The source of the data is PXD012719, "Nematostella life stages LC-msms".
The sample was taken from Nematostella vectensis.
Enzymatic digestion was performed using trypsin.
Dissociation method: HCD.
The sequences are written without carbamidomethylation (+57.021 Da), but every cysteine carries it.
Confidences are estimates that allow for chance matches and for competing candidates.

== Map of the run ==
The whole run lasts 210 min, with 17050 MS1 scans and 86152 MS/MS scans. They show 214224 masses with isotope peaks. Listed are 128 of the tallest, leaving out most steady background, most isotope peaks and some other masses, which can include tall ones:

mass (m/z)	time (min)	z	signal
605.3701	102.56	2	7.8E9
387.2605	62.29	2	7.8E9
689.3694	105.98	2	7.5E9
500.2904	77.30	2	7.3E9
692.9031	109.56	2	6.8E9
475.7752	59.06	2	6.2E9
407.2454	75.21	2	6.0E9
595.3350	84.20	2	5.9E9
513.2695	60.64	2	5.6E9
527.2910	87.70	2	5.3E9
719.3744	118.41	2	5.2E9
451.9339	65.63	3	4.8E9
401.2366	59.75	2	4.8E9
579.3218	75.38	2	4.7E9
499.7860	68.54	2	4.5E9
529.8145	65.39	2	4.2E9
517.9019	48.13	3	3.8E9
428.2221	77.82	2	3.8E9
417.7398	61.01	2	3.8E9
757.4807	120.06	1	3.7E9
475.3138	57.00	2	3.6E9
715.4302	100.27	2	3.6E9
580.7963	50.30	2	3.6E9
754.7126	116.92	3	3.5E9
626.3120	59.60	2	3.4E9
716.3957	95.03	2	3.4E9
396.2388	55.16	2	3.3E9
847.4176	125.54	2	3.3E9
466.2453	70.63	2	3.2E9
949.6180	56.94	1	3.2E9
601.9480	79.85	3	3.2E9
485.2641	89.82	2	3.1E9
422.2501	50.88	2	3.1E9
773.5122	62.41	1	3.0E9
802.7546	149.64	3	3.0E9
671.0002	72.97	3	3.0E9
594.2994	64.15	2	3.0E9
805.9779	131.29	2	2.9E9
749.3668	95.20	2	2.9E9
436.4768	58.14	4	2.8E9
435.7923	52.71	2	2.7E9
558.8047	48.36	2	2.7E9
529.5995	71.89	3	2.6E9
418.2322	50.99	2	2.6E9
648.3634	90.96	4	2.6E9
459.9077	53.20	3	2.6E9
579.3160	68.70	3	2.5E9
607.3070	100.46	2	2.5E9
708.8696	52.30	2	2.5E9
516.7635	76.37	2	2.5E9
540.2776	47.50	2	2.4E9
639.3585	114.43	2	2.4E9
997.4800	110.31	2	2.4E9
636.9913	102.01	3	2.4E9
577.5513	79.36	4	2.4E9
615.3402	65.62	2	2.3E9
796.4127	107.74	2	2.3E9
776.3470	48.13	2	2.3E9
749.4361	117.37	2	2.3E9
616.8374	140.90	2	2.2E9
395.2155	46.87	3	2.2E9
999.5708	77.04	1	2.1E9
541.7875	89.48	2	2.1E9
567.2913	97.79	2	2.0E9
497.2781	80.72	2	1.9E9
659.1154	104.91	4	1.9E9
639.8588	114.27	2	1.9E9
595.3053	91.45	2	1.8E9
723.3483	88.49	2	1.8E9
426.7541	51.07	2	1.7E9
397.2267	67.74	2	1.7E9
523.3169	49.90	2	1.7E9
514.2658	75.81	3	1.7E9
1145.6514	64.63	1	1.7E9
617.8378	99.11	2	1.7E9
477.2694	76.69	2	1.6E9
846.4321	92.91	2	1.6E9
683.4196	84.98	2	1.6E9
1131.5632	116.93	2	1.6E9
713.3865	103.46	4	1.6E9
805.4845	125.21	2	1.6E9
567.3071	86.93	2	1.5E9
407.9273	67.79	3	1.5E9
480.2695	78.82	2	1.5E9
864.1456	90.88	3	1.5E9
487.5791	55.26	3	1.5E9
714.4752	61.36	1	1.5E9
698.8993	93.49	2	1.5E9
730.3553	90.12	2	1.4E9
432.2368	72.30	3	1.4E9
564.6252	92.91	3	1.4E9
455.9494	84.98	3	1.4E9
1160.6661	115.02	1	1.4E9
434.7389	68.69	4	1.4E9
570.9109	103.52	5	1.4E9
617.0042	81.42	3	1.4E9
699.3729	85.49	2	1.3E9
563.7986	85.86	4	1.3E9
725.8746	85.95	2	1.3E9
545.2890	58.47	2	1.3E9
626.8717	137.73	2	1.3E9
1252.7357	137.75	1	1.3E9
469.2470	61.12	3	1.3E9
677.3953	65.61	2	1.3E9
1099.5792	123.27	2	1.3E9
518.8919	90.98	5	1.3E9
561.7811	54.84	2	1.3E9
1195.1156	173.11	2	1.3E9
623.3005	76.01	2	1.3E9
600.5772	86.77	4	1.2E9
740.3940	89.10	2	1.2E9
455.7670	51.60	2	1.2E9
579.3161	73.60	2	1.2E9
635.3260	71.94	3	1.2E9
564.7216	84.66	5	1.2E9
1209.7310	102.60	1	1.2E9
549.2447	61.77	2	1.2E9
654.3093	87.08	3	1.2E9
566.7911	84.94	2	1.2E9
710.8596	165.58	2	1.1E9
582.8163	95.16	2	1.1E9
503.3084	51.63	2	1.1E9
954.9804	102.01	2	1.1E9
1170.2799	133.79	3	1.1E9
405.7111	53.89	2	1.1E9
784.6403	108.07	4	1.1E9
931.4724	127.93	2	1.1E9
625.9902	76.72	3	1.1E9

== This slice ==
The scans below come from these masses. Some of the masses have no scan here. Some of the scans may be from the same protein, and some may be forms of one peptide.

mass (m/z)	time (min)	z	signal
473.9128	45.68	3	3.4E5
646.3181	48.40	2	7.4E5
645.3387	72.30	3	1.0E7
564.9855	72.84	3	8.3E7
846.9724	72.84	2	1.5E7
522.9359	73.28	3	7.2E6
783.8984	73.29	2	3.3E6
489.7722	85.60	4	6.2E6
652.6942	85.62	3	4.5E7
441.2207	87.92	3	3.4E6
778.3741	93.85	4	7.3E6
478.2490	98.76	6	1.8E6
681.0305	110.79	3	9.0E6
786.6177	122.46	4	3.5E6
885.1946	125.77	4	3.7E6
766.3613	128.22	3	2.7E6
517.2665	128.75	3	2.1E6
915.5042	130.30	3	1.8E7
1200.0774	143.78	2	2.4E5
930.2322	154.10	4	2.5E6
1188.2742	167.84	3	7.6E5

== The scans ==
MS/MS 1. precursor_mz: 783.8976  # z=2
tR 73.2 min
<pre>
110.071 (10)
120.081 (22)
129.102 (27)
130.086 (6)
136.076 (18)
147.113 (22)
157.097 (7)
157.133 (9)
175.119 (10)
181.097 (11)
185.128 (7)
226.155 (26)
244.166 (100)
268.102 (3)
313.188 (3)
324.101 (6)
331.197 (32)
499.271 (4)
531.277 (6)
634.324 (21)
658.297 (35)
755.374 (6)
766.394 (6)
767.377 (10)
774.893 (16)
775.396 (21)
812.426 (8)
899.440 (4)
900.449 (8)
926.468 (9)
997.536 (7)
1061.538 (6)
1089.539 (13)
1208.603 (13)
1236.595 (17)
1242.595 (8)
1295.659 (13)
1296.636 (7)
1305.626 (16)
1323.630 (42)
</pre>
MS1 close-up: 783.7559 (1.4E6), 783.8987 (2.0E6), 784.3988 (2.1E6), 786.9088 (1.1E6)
Peptide candidates:
- ALDQIRDNYFSPK: confident
Identified fragments: imm(F) (120.08) | y_1-H2O+ (129.10) | y_1-NH3+ (130.09) | imm(Y) (136.08) | y_1+ (147.11) | a_2+ (157.13) | b_2+ (185.13) | y_2-H2O+ (226.16) | y_2+ (244.17) | y_3-H2O+ (313.19) | y_3+ (331.20) | y_10++ (634.32) | y_6+ (755.37) | prec-H2O++ (774.89) | prec-H2O++ 13C (775.40) | b_7+ (812.43) | b_8+ (926.47) | a_9+ (1061.54) | b_9+ (1089.54) | a_10+ (1208.60) | b_10+ (1236.60) | b_11-H2O+ (1305.63) | b_11+ (1323.63)

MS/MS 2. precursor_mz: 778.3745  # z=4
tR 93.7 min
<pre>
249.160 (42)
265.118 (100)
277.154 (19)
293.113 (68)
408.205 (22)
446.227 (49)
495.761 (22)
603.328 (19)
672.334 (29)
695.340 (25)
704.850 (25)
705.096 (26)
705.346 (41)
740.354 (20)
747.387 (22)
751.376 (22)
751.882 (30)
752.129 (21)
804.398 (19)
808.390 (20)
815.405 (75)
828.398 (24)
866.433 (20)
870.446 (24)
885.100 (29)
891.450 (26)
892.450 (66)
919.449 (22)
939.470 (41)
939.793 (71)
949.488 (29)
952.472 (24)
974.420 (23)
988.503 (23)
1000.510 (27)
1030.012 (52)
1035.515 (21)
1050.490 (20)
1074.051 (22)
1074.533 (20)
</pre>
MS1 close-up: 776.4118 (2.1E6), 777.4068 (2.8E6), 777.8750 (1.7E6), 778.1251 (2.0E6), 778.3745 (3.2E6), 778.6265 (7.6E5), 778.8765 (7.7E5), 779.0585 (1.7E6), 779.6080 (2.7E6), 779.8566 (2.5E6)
Peptide candidates:
- YEYGIFKQEIDDKGNQVEHPDEWLR with an M+2 precursor: probable
Identified fragments: a_2+ (265.12) | b_2+ (293.11) | y_6++ (408.21) | y_4+ (603.33) | y_23++++ (704.85) | y_23++++ 13C (705.10) | y_23++++ 13C2 (705.35) | y_12++ (740.35) | y_13++ (804.40) | y_6+ (815.41) | y_20+++ (828.40) | y_22+++ (885.10) | y_23+++ (939.47) | y_7+ (952.47)

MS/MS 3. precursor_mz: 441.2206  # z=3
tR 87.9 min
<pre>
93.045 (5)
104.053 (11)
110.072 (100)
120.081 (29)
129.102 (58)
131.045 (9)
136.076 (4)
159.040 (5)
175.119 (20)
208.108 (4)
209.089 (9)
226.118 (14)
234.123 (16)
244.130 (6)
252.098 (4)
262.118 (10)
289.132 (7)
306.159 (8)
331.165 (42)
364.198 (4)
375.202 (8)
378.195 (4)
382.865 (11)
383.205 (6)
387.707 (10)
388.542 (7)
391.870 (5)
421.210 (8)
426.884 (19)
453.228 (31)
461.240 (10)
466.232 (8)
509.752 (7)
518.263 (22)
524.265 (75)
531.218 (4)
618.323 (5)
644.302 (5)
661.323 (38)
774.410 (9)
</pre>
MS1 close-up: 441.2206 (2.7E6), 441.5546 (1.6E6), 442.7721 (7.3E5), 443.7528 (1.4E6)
Peptide candidates:
- [Carbamyl]-DKNFLHAFMR: likely
- DK[Carbamyl]NFLHAFMR: unlikely
The fragments leave the site open.
Identified fragments for the first candidate: imm(M) (104.05) | imm(H) (110.07) | imm(F) (120.08) | a_1+ (131.05) | b_1+ (159.04) | y_1+ (175.12) | internal NF-CO (234.12) | internal NF (262.12) | y_2-NH3+ (289.13) | y_2+ (306.16) | b_5++ (331.17) | internal NFL (375.20) | y_6++ (387.71) | y_9+++ (388.54) | y_3+ (453.23) | y_7++ (461.24) | y_8-NH3++ (509.75) | y_8++ (518.26) | y_4+ (524.27) | b_4-NH3+ (531.22) | b_5-NH3+ (644.30) | b_5+ (661.32) | y_6+ (774.41)

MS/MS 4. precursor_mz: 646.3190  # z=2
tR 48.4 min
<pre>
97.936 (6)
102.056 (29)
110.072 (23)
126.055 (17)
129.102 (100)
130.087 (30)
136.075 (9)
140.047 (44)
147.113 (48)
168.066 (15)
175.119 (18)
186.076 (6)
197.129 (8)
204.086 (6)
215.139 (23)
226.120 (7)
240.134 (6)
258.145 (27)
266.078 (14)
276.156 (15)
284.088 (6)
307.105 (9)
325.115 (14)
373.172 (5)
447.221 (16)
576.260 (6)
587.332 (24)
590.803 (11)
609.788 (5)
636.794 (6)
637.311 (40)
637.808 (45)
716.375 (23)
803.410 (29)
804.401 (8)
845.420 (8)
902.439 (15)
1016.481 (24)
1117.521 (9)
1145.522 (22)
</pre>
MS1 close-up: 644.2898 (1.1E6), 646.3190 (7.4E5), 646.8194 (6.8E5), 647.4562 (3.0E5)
Peptide candidates:
- RMSLVEEGNEK: confident
Identified fragments: imm(E) (102.06) | y_1-H2O+ (129.10) | y_1-NH3+ (130.09) | y_1+ (147.11) | y_2-H2O+ (258.15) | y_2+ (276.16) | y_3-NH3+ (373.17) | y_4+ (447.22) | y_5+ (576.26) | b_5+ (587.33) | prec-H2O++ (637.31) | prec-NH3++ (637.81) | b_6+ (716.38) | b_7+ (845.42) | b_8+ (902.44) | b_9+ (1016.48) | y_10-H2O+ (1117.52) | b_10+ (1145.52)

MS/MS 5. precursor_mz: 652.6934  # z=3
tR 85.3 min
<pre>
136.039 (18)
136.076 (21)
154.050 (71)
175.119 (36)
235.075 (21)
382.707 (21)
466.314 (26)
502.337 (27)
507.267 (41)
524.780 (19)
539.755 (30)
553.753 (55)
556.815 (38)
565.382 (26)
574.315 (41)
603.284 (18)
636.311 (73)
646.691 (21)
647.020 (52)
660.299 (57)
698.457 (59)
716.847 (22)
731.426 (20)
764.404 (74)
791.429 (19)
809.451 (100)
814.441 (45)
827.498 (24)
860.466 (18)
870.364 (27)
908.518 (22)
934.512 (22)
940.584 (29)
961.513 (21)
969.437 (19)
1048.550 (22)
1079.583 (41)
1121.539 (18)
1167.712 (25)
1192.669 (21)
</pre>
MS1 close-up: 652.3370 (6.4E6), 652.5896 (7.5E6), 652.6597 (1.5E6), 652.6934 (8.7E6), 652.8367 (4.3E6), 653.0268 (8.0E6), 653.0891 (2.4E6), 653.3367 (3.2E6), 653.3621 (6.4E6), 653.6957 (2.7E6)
Peptide candidates:
- RLPVVEDVNGIKEAFNR: confident
Identified fragments: y_1+ (175.12) | y_6++ (382.71) | b_4+ (466.31) | y_4+ (507.27) | y_9++ (524.78) | b_5+ (565.38) | y_10++ (574.32) | y_5+ (636.31) | prec-H2O+++ (646.69) | prec-NH3+++ (647.02) | y_6+ (764.40) | b_7+ (809.45) | y_7-NH3+ (860.47) | b_8+ (908.52) | y_8+ (934.51) | y_9+ (1048.55) | b_10+ (1079.58) | b_11+ (1192.67)
Likely also present: SM[Oxidation]PGNTNRDDVHVNILEPVIITR (4+), giving b_2+ (235.08) | y_4+ (502.34) | y_6+ (698.46) | y_7+ (827.50) | y_8+ (940.58) | y_10+ (1167.71)

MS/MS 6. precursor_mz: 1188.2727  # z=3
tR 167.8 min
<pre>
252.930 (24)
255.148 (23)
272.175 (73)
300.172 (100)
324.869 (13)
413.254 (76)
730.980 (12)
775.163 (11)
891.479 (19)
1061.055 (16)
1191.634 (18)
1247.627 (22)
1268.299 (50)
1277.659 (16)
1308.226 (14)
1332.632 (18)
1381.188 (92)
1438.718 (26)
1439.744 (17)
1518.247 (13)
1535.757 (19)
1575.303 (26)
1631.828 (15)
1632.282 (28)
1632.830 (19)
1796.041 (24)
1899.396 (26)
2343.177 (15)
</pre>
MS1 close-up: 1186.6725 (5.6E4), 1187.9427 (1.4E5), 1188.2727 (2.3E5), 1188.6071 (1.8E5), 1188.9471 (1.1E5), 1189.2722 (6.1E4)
Peptide candidates:
- WLLLCNPGLSDLICEKIEESWITNLSDLTK with an M+2 precursor: likely
- WLLLCN[Deamidated]PGLSDLICEKIEESWITNLSDLTK with an M+1 precursor: unlikely
A deamidated peptide is hard to tell from a heavier isotope of the unmodified one.
Identified fragments for the first candidate: a_2+ (272.18) | b_2+ (300.17) | b_3+ (413.25) | y_8+ (891.48) | y_21++ (1247.63) | y_11+ (1277.66) | y_24++ (1381.19) | y_26++ (1518.25) | y_13+ (1535.76) | y_14-NH3+ (1631.83) | y_14-NH3+ 13C (1632.83)

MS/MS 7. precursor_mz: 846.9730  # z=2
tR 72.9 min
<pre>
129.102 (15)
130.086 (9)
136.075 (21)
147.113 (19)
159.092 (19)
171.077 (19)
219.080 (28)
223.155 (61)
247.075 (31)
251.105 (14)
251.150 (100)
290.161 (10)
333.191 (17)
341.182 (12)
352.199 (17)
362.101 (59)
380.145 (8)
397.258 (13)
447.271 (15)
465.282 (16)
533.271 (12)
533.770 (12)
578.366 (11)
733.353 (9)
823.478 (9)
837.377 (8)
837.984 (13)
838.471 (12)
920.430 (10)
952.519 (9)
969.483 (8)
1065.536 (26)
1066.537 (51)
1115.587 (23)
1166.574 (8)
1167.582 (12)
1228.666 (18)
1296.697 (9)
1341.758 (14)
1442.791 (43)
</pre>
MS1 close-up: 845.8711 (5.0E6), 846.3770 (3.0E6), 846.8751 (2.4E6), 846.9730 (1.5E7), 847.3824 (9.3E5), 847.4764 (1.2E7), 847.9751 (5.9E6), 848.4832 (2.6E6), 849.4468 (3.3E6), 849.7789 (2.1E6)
Peptide candidates:
- HLTIIYEINAQHLK: confident
Identified fragments: y_1-H2O+ (129.10) | y_1-NH3+ (130.09) | imm(Y) (136.08) | y_1+ (147.11) | a_2+ (223.16) | b_2+ (251.15) | b_3+ (352.20) | y_3+ (397.26) | b_4-H2O+ (447.27) | b_4+ (465.28) | b_5+ (578.37) | y_7+ (823.48) | y_8+ (952.52) | y_9+ (1115.59) | y_10+ (1228.67) | b_11+ (1296.70) | y_11+ (1341.76) | y_12+ (1442.79)

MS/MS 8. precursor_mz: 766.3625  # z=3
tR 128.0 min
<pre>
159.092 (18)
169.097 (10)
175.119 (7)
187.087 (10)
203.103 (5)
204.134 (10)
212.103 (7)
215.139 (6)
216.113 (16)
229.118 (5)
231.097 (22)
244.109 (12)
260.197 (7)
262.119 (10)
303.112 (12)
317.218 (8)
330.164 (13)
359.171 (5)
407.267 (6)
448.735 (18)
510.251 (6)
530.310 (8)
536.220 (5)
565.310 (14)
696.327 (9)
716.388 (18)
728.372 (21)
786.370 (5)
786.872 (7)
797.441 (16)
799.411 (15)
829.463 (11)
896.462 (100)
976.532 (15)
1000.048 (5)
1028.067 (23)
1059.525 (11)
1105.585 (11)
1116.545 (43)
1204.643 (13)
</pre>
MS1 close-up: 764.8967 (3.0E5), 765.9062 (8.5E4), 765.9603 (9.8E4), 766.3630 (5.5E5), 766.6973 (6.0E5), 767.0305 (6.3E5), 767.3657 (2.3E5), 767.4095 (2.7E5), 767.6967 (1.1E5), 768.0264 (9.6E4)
Peptide candidates:
- AACFLDSMATLGYPAYGYGIR: probable
Identified fragments: internal PA (169.10) | y_1+ (175.12) | internal TL (215.14) | internal LD (229.12) | b_3+ (303.11) | y_8++ (448.74) | internal CFLD (536.22) | y_5+ (565.31) | y_6+ (728.37) | y_7+ (799.41) | y_8+ (896.46) | y_9+ (1059.53) | y_10+ (1116.55)

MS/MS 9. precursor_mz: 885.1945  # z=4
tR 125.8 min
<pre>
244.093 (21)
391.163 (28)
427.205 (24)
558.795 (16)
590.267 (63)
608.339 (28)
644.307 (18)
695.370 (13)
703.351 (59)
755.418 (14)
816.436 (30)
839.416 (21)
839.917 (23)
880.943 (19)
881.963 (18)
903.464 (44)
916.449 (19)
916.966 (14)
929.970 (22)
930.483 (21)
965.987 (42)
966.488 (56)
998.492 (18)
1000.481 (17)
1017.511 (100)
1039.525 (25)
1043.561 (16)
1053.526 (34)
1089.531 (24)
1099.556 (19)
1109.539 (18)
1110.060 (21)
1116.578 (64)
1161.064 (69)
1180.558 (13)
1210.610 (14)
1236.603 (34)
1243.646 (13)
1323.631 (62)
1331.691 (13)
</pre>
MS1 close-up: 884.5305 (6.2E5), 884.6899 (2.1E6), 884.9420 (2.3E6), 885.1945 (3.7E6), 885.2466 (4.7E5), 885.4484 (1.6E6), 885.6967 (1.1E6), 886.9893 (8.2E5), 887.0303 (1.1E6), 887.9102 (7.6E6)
Peptide candidates:
- ALDQIRDNYFSPKEPGVFQDVVNSLLYHDR with an M+2 precursor: confident
Identified fragments: internal DQ (244.09) | internal FQD (391.16) | y_3+ (427.21) | y_9++ (558.80) | y_4+ (590.27) | internal PKEPGV (608.34) | internal PGVFQD (644.31) | y_5+ (703.35) | y_6+ (816.44) | b_14++ (839.42) | b_14++ 13C (839.92) | y_7+ (903.46) | b_16++ (916.45) | y_16++ (929.97) | b_17++ (965.99) | b_17++ 13C (966.49) | y_8-NH3+ (1000.48) | y_8+ (1017.51) | b_18++ (1039.53) | b_9+ (1089.53) | y_9-NH3+ (1099.56) | y_9+ (1116.58) | b_20++ (1161.06) | b_21++ (1210.61) | b_10+ (1236.60) | b_11+ (1323.63)

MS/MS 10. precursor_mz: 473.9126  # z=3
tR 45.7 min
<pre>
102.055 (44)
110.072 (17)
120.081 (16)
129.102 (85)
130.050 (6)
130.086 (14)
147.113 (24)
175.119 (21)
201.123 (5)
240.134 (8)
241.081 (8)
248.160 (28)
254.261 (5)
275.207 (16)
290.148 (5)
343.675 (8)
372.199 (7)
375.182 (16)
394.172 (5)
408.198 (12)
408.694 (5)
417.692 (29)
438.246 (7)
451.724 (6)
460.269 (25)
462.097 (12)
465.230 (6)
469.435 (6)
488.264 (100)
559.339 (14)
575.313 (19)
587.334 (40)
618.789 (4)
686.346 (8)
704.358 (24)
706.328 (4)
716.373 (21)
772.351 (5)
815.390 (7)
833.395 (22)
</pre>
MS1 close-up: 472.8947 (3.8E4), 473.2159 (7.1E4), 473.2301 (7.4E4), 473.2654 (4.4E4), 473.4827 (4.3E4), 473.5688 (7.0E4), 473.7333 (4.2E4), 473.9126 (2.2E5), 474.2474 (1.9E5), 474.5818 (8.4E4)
Against scan 4, the neutral mass is about 128.09 Da heavier. The peaks in common include scan 4's b_5+, b_6+ and y_1+. Shifted by that mass: that scan's y_4+ to 575.31 (y_5+ here), y_5+ to 704.36 (y_6+ here).
Peptide candidates:
- RMSLVEEGNEKK: confident
Identified fragments: imm(E) (102.06) | y_1-H2O+ (129.10) | y_1-NH3+ (130.09) | y_1+ (147.11) | internal SL (201.12) | y_2+ (275.21) | y_6-H2O++ (343.68) | b_3+ (375.18) | y_7-H2O++ (408.20) | y_7-NH3++ (408.69) | b_8++ (451.72) | a_4+ (460.27) | b_4+ (488.26) | a_5+ (559.34) | y_5+ (575.31) | b_5+ (587.33) | y_6-H2O+ (686.35) | y_6+ (704.36) | b_6+ (716.37) | y_7-H2O+ (815.39) | y_7+ (833.40)

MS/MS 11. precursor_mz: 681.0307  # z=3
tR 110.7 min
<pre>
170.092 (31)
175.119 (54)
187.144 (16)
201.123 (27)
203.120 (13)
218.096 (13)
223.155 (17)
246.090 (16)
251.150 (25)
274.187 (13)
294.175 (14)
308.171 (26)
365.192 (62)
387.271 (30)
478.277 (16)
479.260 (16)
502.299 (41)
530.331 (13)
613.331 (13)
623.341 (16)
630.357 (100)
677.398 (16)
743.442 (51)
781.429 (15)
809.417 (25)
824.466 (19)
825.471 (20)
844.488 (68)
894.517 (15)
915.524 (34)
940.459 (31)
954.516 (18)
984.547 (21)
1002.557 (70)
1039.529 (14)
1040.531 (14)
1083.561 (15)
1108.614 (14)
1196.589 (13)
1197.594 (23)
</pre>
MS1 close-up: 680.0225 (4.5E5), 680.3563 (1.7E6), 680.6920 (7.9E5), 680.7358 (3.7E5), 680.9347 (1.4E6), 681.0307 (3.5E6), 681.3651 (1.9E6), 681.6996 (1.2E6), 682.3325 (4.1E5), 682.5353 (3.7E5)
Peptide candidates:
- LKQEYFMVSATLQDIVR: confident
Identified fragments: y_1+ (175.12) | y_2+ (274.19) | y_3+ (387.27) | y_4+ (502.30) | y_5-NH3+ (613.33) | y_5+ (630.36) | y_6+ (743.44) | a_6+ (781.43) | b_6+ (809.42) | y_7+ (844.49) | y_8+ (915.52) | b_7+ (940.46) | y_9-H2O+ (984.55) | y_9+ (1002.56) | b_8+ (1039.53) | b_8+ 13C (1040.53) | b_10+ (1197.59)

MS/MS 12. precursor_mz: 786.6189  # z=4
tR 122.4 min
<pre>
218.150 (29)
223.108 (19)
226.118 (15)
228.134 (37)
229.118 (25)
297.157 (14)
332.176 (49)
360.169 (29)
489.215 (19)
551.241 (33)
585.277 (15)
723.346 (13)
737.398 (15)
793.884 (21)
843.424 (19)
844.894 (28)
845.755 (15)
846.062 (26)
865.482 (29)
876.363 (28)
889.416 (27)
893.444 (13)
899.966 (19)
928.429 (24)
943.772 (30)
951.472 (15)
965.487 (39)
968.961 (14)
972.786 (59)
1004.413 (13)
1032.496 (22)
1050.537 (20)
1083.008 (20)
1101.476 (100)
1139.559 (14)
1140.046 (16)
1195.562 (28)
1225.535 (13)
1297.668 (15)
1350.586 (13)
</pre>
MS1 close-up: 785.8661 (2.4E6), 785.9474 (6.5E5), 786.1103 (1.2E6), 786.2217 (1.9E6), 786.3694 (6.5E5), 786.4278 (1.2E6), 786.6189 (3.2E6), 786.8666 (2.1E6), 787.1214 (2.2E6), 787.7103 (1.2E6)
Peptide candidates:
- NLSYMEQLLDDVNRAEQDRFEETEAK: probable
Identified fragments: y_2+ (218.15) | b_2+ (228.13) | b_3-H2O+ (297.16) | y_22+++ (889.42) | y_23+++ (943.77) | y_16++ (968.96) | y_24+++ (972.79) | y_18++ (1083.01) | y_19++ (1139.56)

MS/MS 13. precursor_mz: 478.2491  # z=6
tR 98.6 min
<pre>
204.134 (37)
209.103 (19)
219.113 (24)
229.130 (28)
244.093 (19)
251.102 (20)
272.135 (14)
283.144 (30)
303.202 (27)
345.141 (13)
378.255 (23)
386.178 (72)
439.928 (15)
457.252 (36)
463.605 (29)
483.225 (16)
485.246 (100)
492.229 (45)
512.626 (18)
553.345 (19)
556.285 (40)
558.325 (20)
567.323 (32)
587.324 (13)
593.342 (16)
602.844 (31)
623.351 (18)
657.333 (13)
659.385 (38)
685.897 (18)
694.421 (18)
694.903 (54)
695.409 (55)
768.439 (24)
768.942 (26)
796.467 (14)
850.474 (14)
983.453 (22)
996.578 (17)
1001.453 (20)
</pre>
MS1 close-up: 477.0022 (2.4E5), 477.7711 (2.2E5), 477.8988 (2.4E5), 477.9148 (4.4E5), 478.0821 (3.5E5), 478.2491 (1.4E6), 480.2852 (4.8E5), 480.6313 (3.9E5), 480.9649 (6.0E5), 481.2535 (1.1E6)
Peptide candidates:
- DRNVATTQDYYFALAHTVKDHLVGK with an M+2 precursor: confident
Identified fragments: y_2+ (204.13) | internal AH (209.10) | internal FA (219.11) | internal QD (244.09) | b_2+ (272.14) | y_3+ (303.20) | internal TQD (345.14) | b_3+ (386.18) | y_12+++ (439.93) | a_4+ (457.25) | y_13+++ (463.61) | b_4+ (485.25) | b_9-H2O++ (492.23) | y_14+++ (512.63) | y_5+ (553.35) | b_5+ (556.29) | y_10-H2O++ (558.33) | y_10++ (567.32) | y_11++ (602.84) | b_6+ (657.33) | y_12++ (659.39) | y_13-H2O++ (685.90) | y_13++ (694.90) | y_13++ 13C (695.41) | y_14++ (768.44) | y_14++ 13C (768.94) | y_7+ (796.47) | b_9-H2O+ (983.45) | y_9+ (996.58)

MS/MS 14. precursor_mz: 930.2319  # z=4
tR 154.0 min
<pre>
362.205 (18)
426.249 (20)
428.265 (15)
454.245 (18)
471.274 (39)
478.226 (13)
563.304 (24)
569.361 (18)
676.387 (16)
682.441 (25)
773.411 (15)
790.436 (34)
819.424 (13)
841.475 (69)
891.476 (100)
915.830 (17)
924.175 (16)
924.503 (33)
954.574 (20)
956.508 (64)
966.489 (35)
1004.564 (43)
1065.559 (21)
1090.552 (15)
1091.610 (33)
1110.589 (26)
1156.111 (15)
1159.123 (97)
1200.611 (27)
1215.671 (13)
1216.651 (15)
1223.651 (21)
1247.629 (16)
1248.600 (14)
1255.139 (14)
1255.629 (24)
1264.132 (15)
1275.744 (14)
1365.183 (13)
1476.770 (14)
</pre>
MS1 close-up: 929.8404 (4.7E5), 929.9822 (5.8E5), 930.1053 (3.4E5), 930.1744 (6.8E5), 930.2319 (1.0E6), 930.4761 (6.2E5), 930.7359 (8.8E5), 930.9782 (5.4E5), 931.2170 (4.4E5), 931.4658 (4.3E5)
Peptide candidates:
- RWLLLCNPGLSDLICEKIEESWITNLSDLTK with an M+1 precursor: probable
Identified fragments: y_5+ (563.30) | b_4+ (569.36) | y_6+ (676.39) | b_5+ (682.44) | y_7-NH3+ (773.41) | y_7+ (790.44) | y_8+ (891.48) | b_7+ (956.51) | y_9+ (1004.56) | b_9+ (1110.59) | b_19++ (1156.11) | b_10+ (1223.65) | y_21++ (1247.63) | b_21-H2O++ (1255.14) | b_21-NH3++ (1255.63) | b_21++ (1264.13)

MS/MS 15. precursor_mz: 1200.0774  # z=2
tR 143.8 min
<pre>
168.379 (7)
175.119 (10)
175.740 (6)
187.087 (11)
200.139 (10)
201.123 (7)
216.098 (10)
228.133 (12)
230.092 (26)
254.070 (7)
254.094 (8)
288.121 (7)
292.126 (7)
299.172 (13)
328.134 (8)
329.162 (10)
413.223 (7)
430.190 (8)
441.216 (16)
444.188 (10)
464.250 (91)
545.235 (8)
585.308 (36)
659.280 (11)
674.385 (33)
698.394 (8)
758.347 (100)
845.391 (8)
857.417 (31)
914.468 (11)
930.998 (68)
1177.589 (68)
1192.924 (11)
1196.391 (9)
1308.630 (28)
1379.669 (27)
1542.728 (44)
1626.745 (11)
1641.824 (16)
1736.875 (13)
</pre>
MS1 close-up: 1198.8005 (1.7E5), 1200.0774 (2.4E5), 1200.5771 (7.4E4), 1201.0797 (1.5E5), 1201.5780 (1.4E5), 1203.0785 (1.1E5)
Peptide candidates:
- [Carbamyl]-WVDTNVVYAMPYDQPIPGYK: probable
Identified fragments: internal TN (216.10) | b_1+ (230.09) | b_2+ (329.16) | b_3+ (444.19) | y_4+ (464.25) | b_4+ (545.24) | b_5+ (659.28) | y_6+ (674.39) | b_6+ (758.35) | b_7+ (857.42) | y_10+ (1177.59) | y_11+ (1308.63) | y_12+ (1379.67) | y_13+ (1542.73)

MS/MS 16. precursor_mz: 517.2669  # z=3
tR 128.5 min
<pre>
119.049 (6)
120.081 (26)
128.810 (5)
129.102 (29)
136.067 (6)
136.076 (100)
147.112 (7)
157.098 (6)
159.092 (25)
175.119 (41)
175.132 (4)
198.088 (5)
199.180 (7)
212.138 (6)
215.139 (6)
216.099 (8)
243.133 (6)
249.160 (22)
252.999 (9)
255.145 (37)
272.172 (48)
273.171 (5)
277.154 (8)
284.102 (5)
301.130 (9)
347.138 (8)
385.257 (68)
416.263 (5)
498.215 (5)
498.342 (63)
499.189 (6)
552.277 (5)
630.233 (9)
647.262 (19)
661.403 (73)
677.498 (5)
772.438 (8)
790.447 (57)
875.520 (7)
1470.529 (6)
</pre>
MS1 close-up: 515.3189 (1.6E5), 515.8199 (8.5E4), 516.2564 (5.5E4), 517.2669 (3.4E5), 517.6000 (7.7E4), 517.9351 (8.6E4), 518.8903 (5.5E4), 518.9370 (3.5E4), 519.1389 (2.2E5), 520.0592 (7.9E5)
Peptide candidates:
- WNTNMLEYILPR: confident
Identified fragments: imm(Y) (136.08) | imm(W) (159.09) | y_1+ (175.12) | internal NT-H2O (198.09) | internal LE-CO (215.14) | internal NT (216.10) | internal LE (243.13) | internal YI-CO (249.16) | y_2-NH3+ (255.15) | y_2+ (272.17) | internal YI (277.15) | b_2-NH3+ (284.10) | b_2+ (301.13) | internal TNM (347.14) | y_3+ (385.26) | b_4-H2O+ (498.22) | y_4+ (498.34) | b_4-NH3+ (499.19) | b_5-NH3+ (630.23) | b_5+ (647.26) | y_5+ (661.40) | y_6-H2O+ (772.44) | y_6+ (790.45)

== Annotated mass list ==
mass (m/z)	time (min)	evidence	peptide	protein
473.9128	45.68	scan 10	RMSLVEEGNEKK	Alpha-1,4 glucan phosphorylase (A7SR65)
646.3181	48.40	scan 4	RMSLVEEGNEK	Alpha-1,4 glucan phosphorylase (A7SR65)
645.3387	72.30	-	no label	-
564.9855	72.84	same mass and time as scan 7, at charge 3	HLTIIYEINAQHLK	Alpha-1,4 glucan phosphorylase (A7SR65)
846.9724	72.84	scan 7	HLTIIYEINAQHLK	Alpha-1,4 glucan phosphorylase (A7SR65)
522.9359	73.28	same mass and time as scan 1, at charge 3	ALDQIRDNYFSPK	Alpha-1,4 glucan phosphorylase (A7SR65)
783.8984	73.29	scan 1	ALDQIRDNYFSPK	Alpha-1,4 glucan phosphorylase (A7SR65)
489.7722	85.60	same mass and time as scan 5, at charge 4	RLPVVEDVNGIKEAFNR	Alpha-1,4 glucan phosphorylase (A7SR65)
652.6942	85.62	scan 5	RLPVVEDVNGIKEAFNR	Alpha-1,4 glucan phosphorylase (A7SR65)
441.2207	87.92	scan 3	[Carbamyl]-DKNFLHAFMR (site uncertain)	Alpha-1,4 glucan phosphorylase (A7SR65)
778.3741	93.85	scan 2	YEYGIFKQEIDDKGNQVEHPDEWLR with an M+2 precursor	Alpha-1,4 glucan phosphorylase (A7SR65)
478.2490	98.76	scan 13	DRNVATTQDYYFALAHTVKDHLVGK with an M+2 precursor	Alpha-1,4 glucan phosphorylase (A7SR65)
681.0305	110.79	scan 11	LKQEYFMVSATLQDIVR	Alpha-1,4 glucan phosphorylase (A7SR65)
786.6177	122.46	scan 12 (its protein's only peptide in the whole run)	NLSYMEQLLDDVNRAEQDRFEETEAK	Clusterin-associated protein 1 (A7SE98) (rests on one peptide)
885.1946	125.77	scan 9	ALDQIRDNYFSPKEPGVFQDVVNSLLYHDR with an M+2 precursor	Alpha-1,4 glucan phosphorylase (A7SR65)
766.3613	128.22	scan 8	AACFLDSMATLGYPAYGYGIR	Alpha-1,4 glucan phosphorylase (A7SR65)
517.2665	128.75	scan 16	WNTNMLEYILPR	Alpha-1,4 glucan phosphorylase (A7SR65)
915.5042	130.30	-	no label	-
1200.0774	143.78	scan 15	[Carbamyl]-WVDTNVVYAMPYDQPIPGYK	Alpha-1,4 glucan phosphorylase (A7SR65)
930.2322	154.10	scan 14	RWLLLCNPGLSDLICEKIEESWITNLSDLTK with an M+1 precursor	Alpha-1,4 glucan phosphorylase (A7SR65)
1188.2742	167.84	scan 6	WLLLCNPGLSDLICEKIEESWITNLSDLTK with an M+2 precursor (uncertain)	Alpha-1,4 glucan phosphorylase (A7SR65)

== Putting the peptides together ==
- Scans 1, 2, 3, 4, 5, 6, 7, 8, 9, 10, 11, 13, 14, 15 and 16: 15 peptides of Alpha-1,4 glucan phosphorylase (NEMVEDRAFT_v1g246875, A7SR65). These scans cover residues 19-35, 44-68, 142-187, 220-239, 298-314, 392-417, 432-443, 477-507, 514-523 and 693-722 of its 796 residues.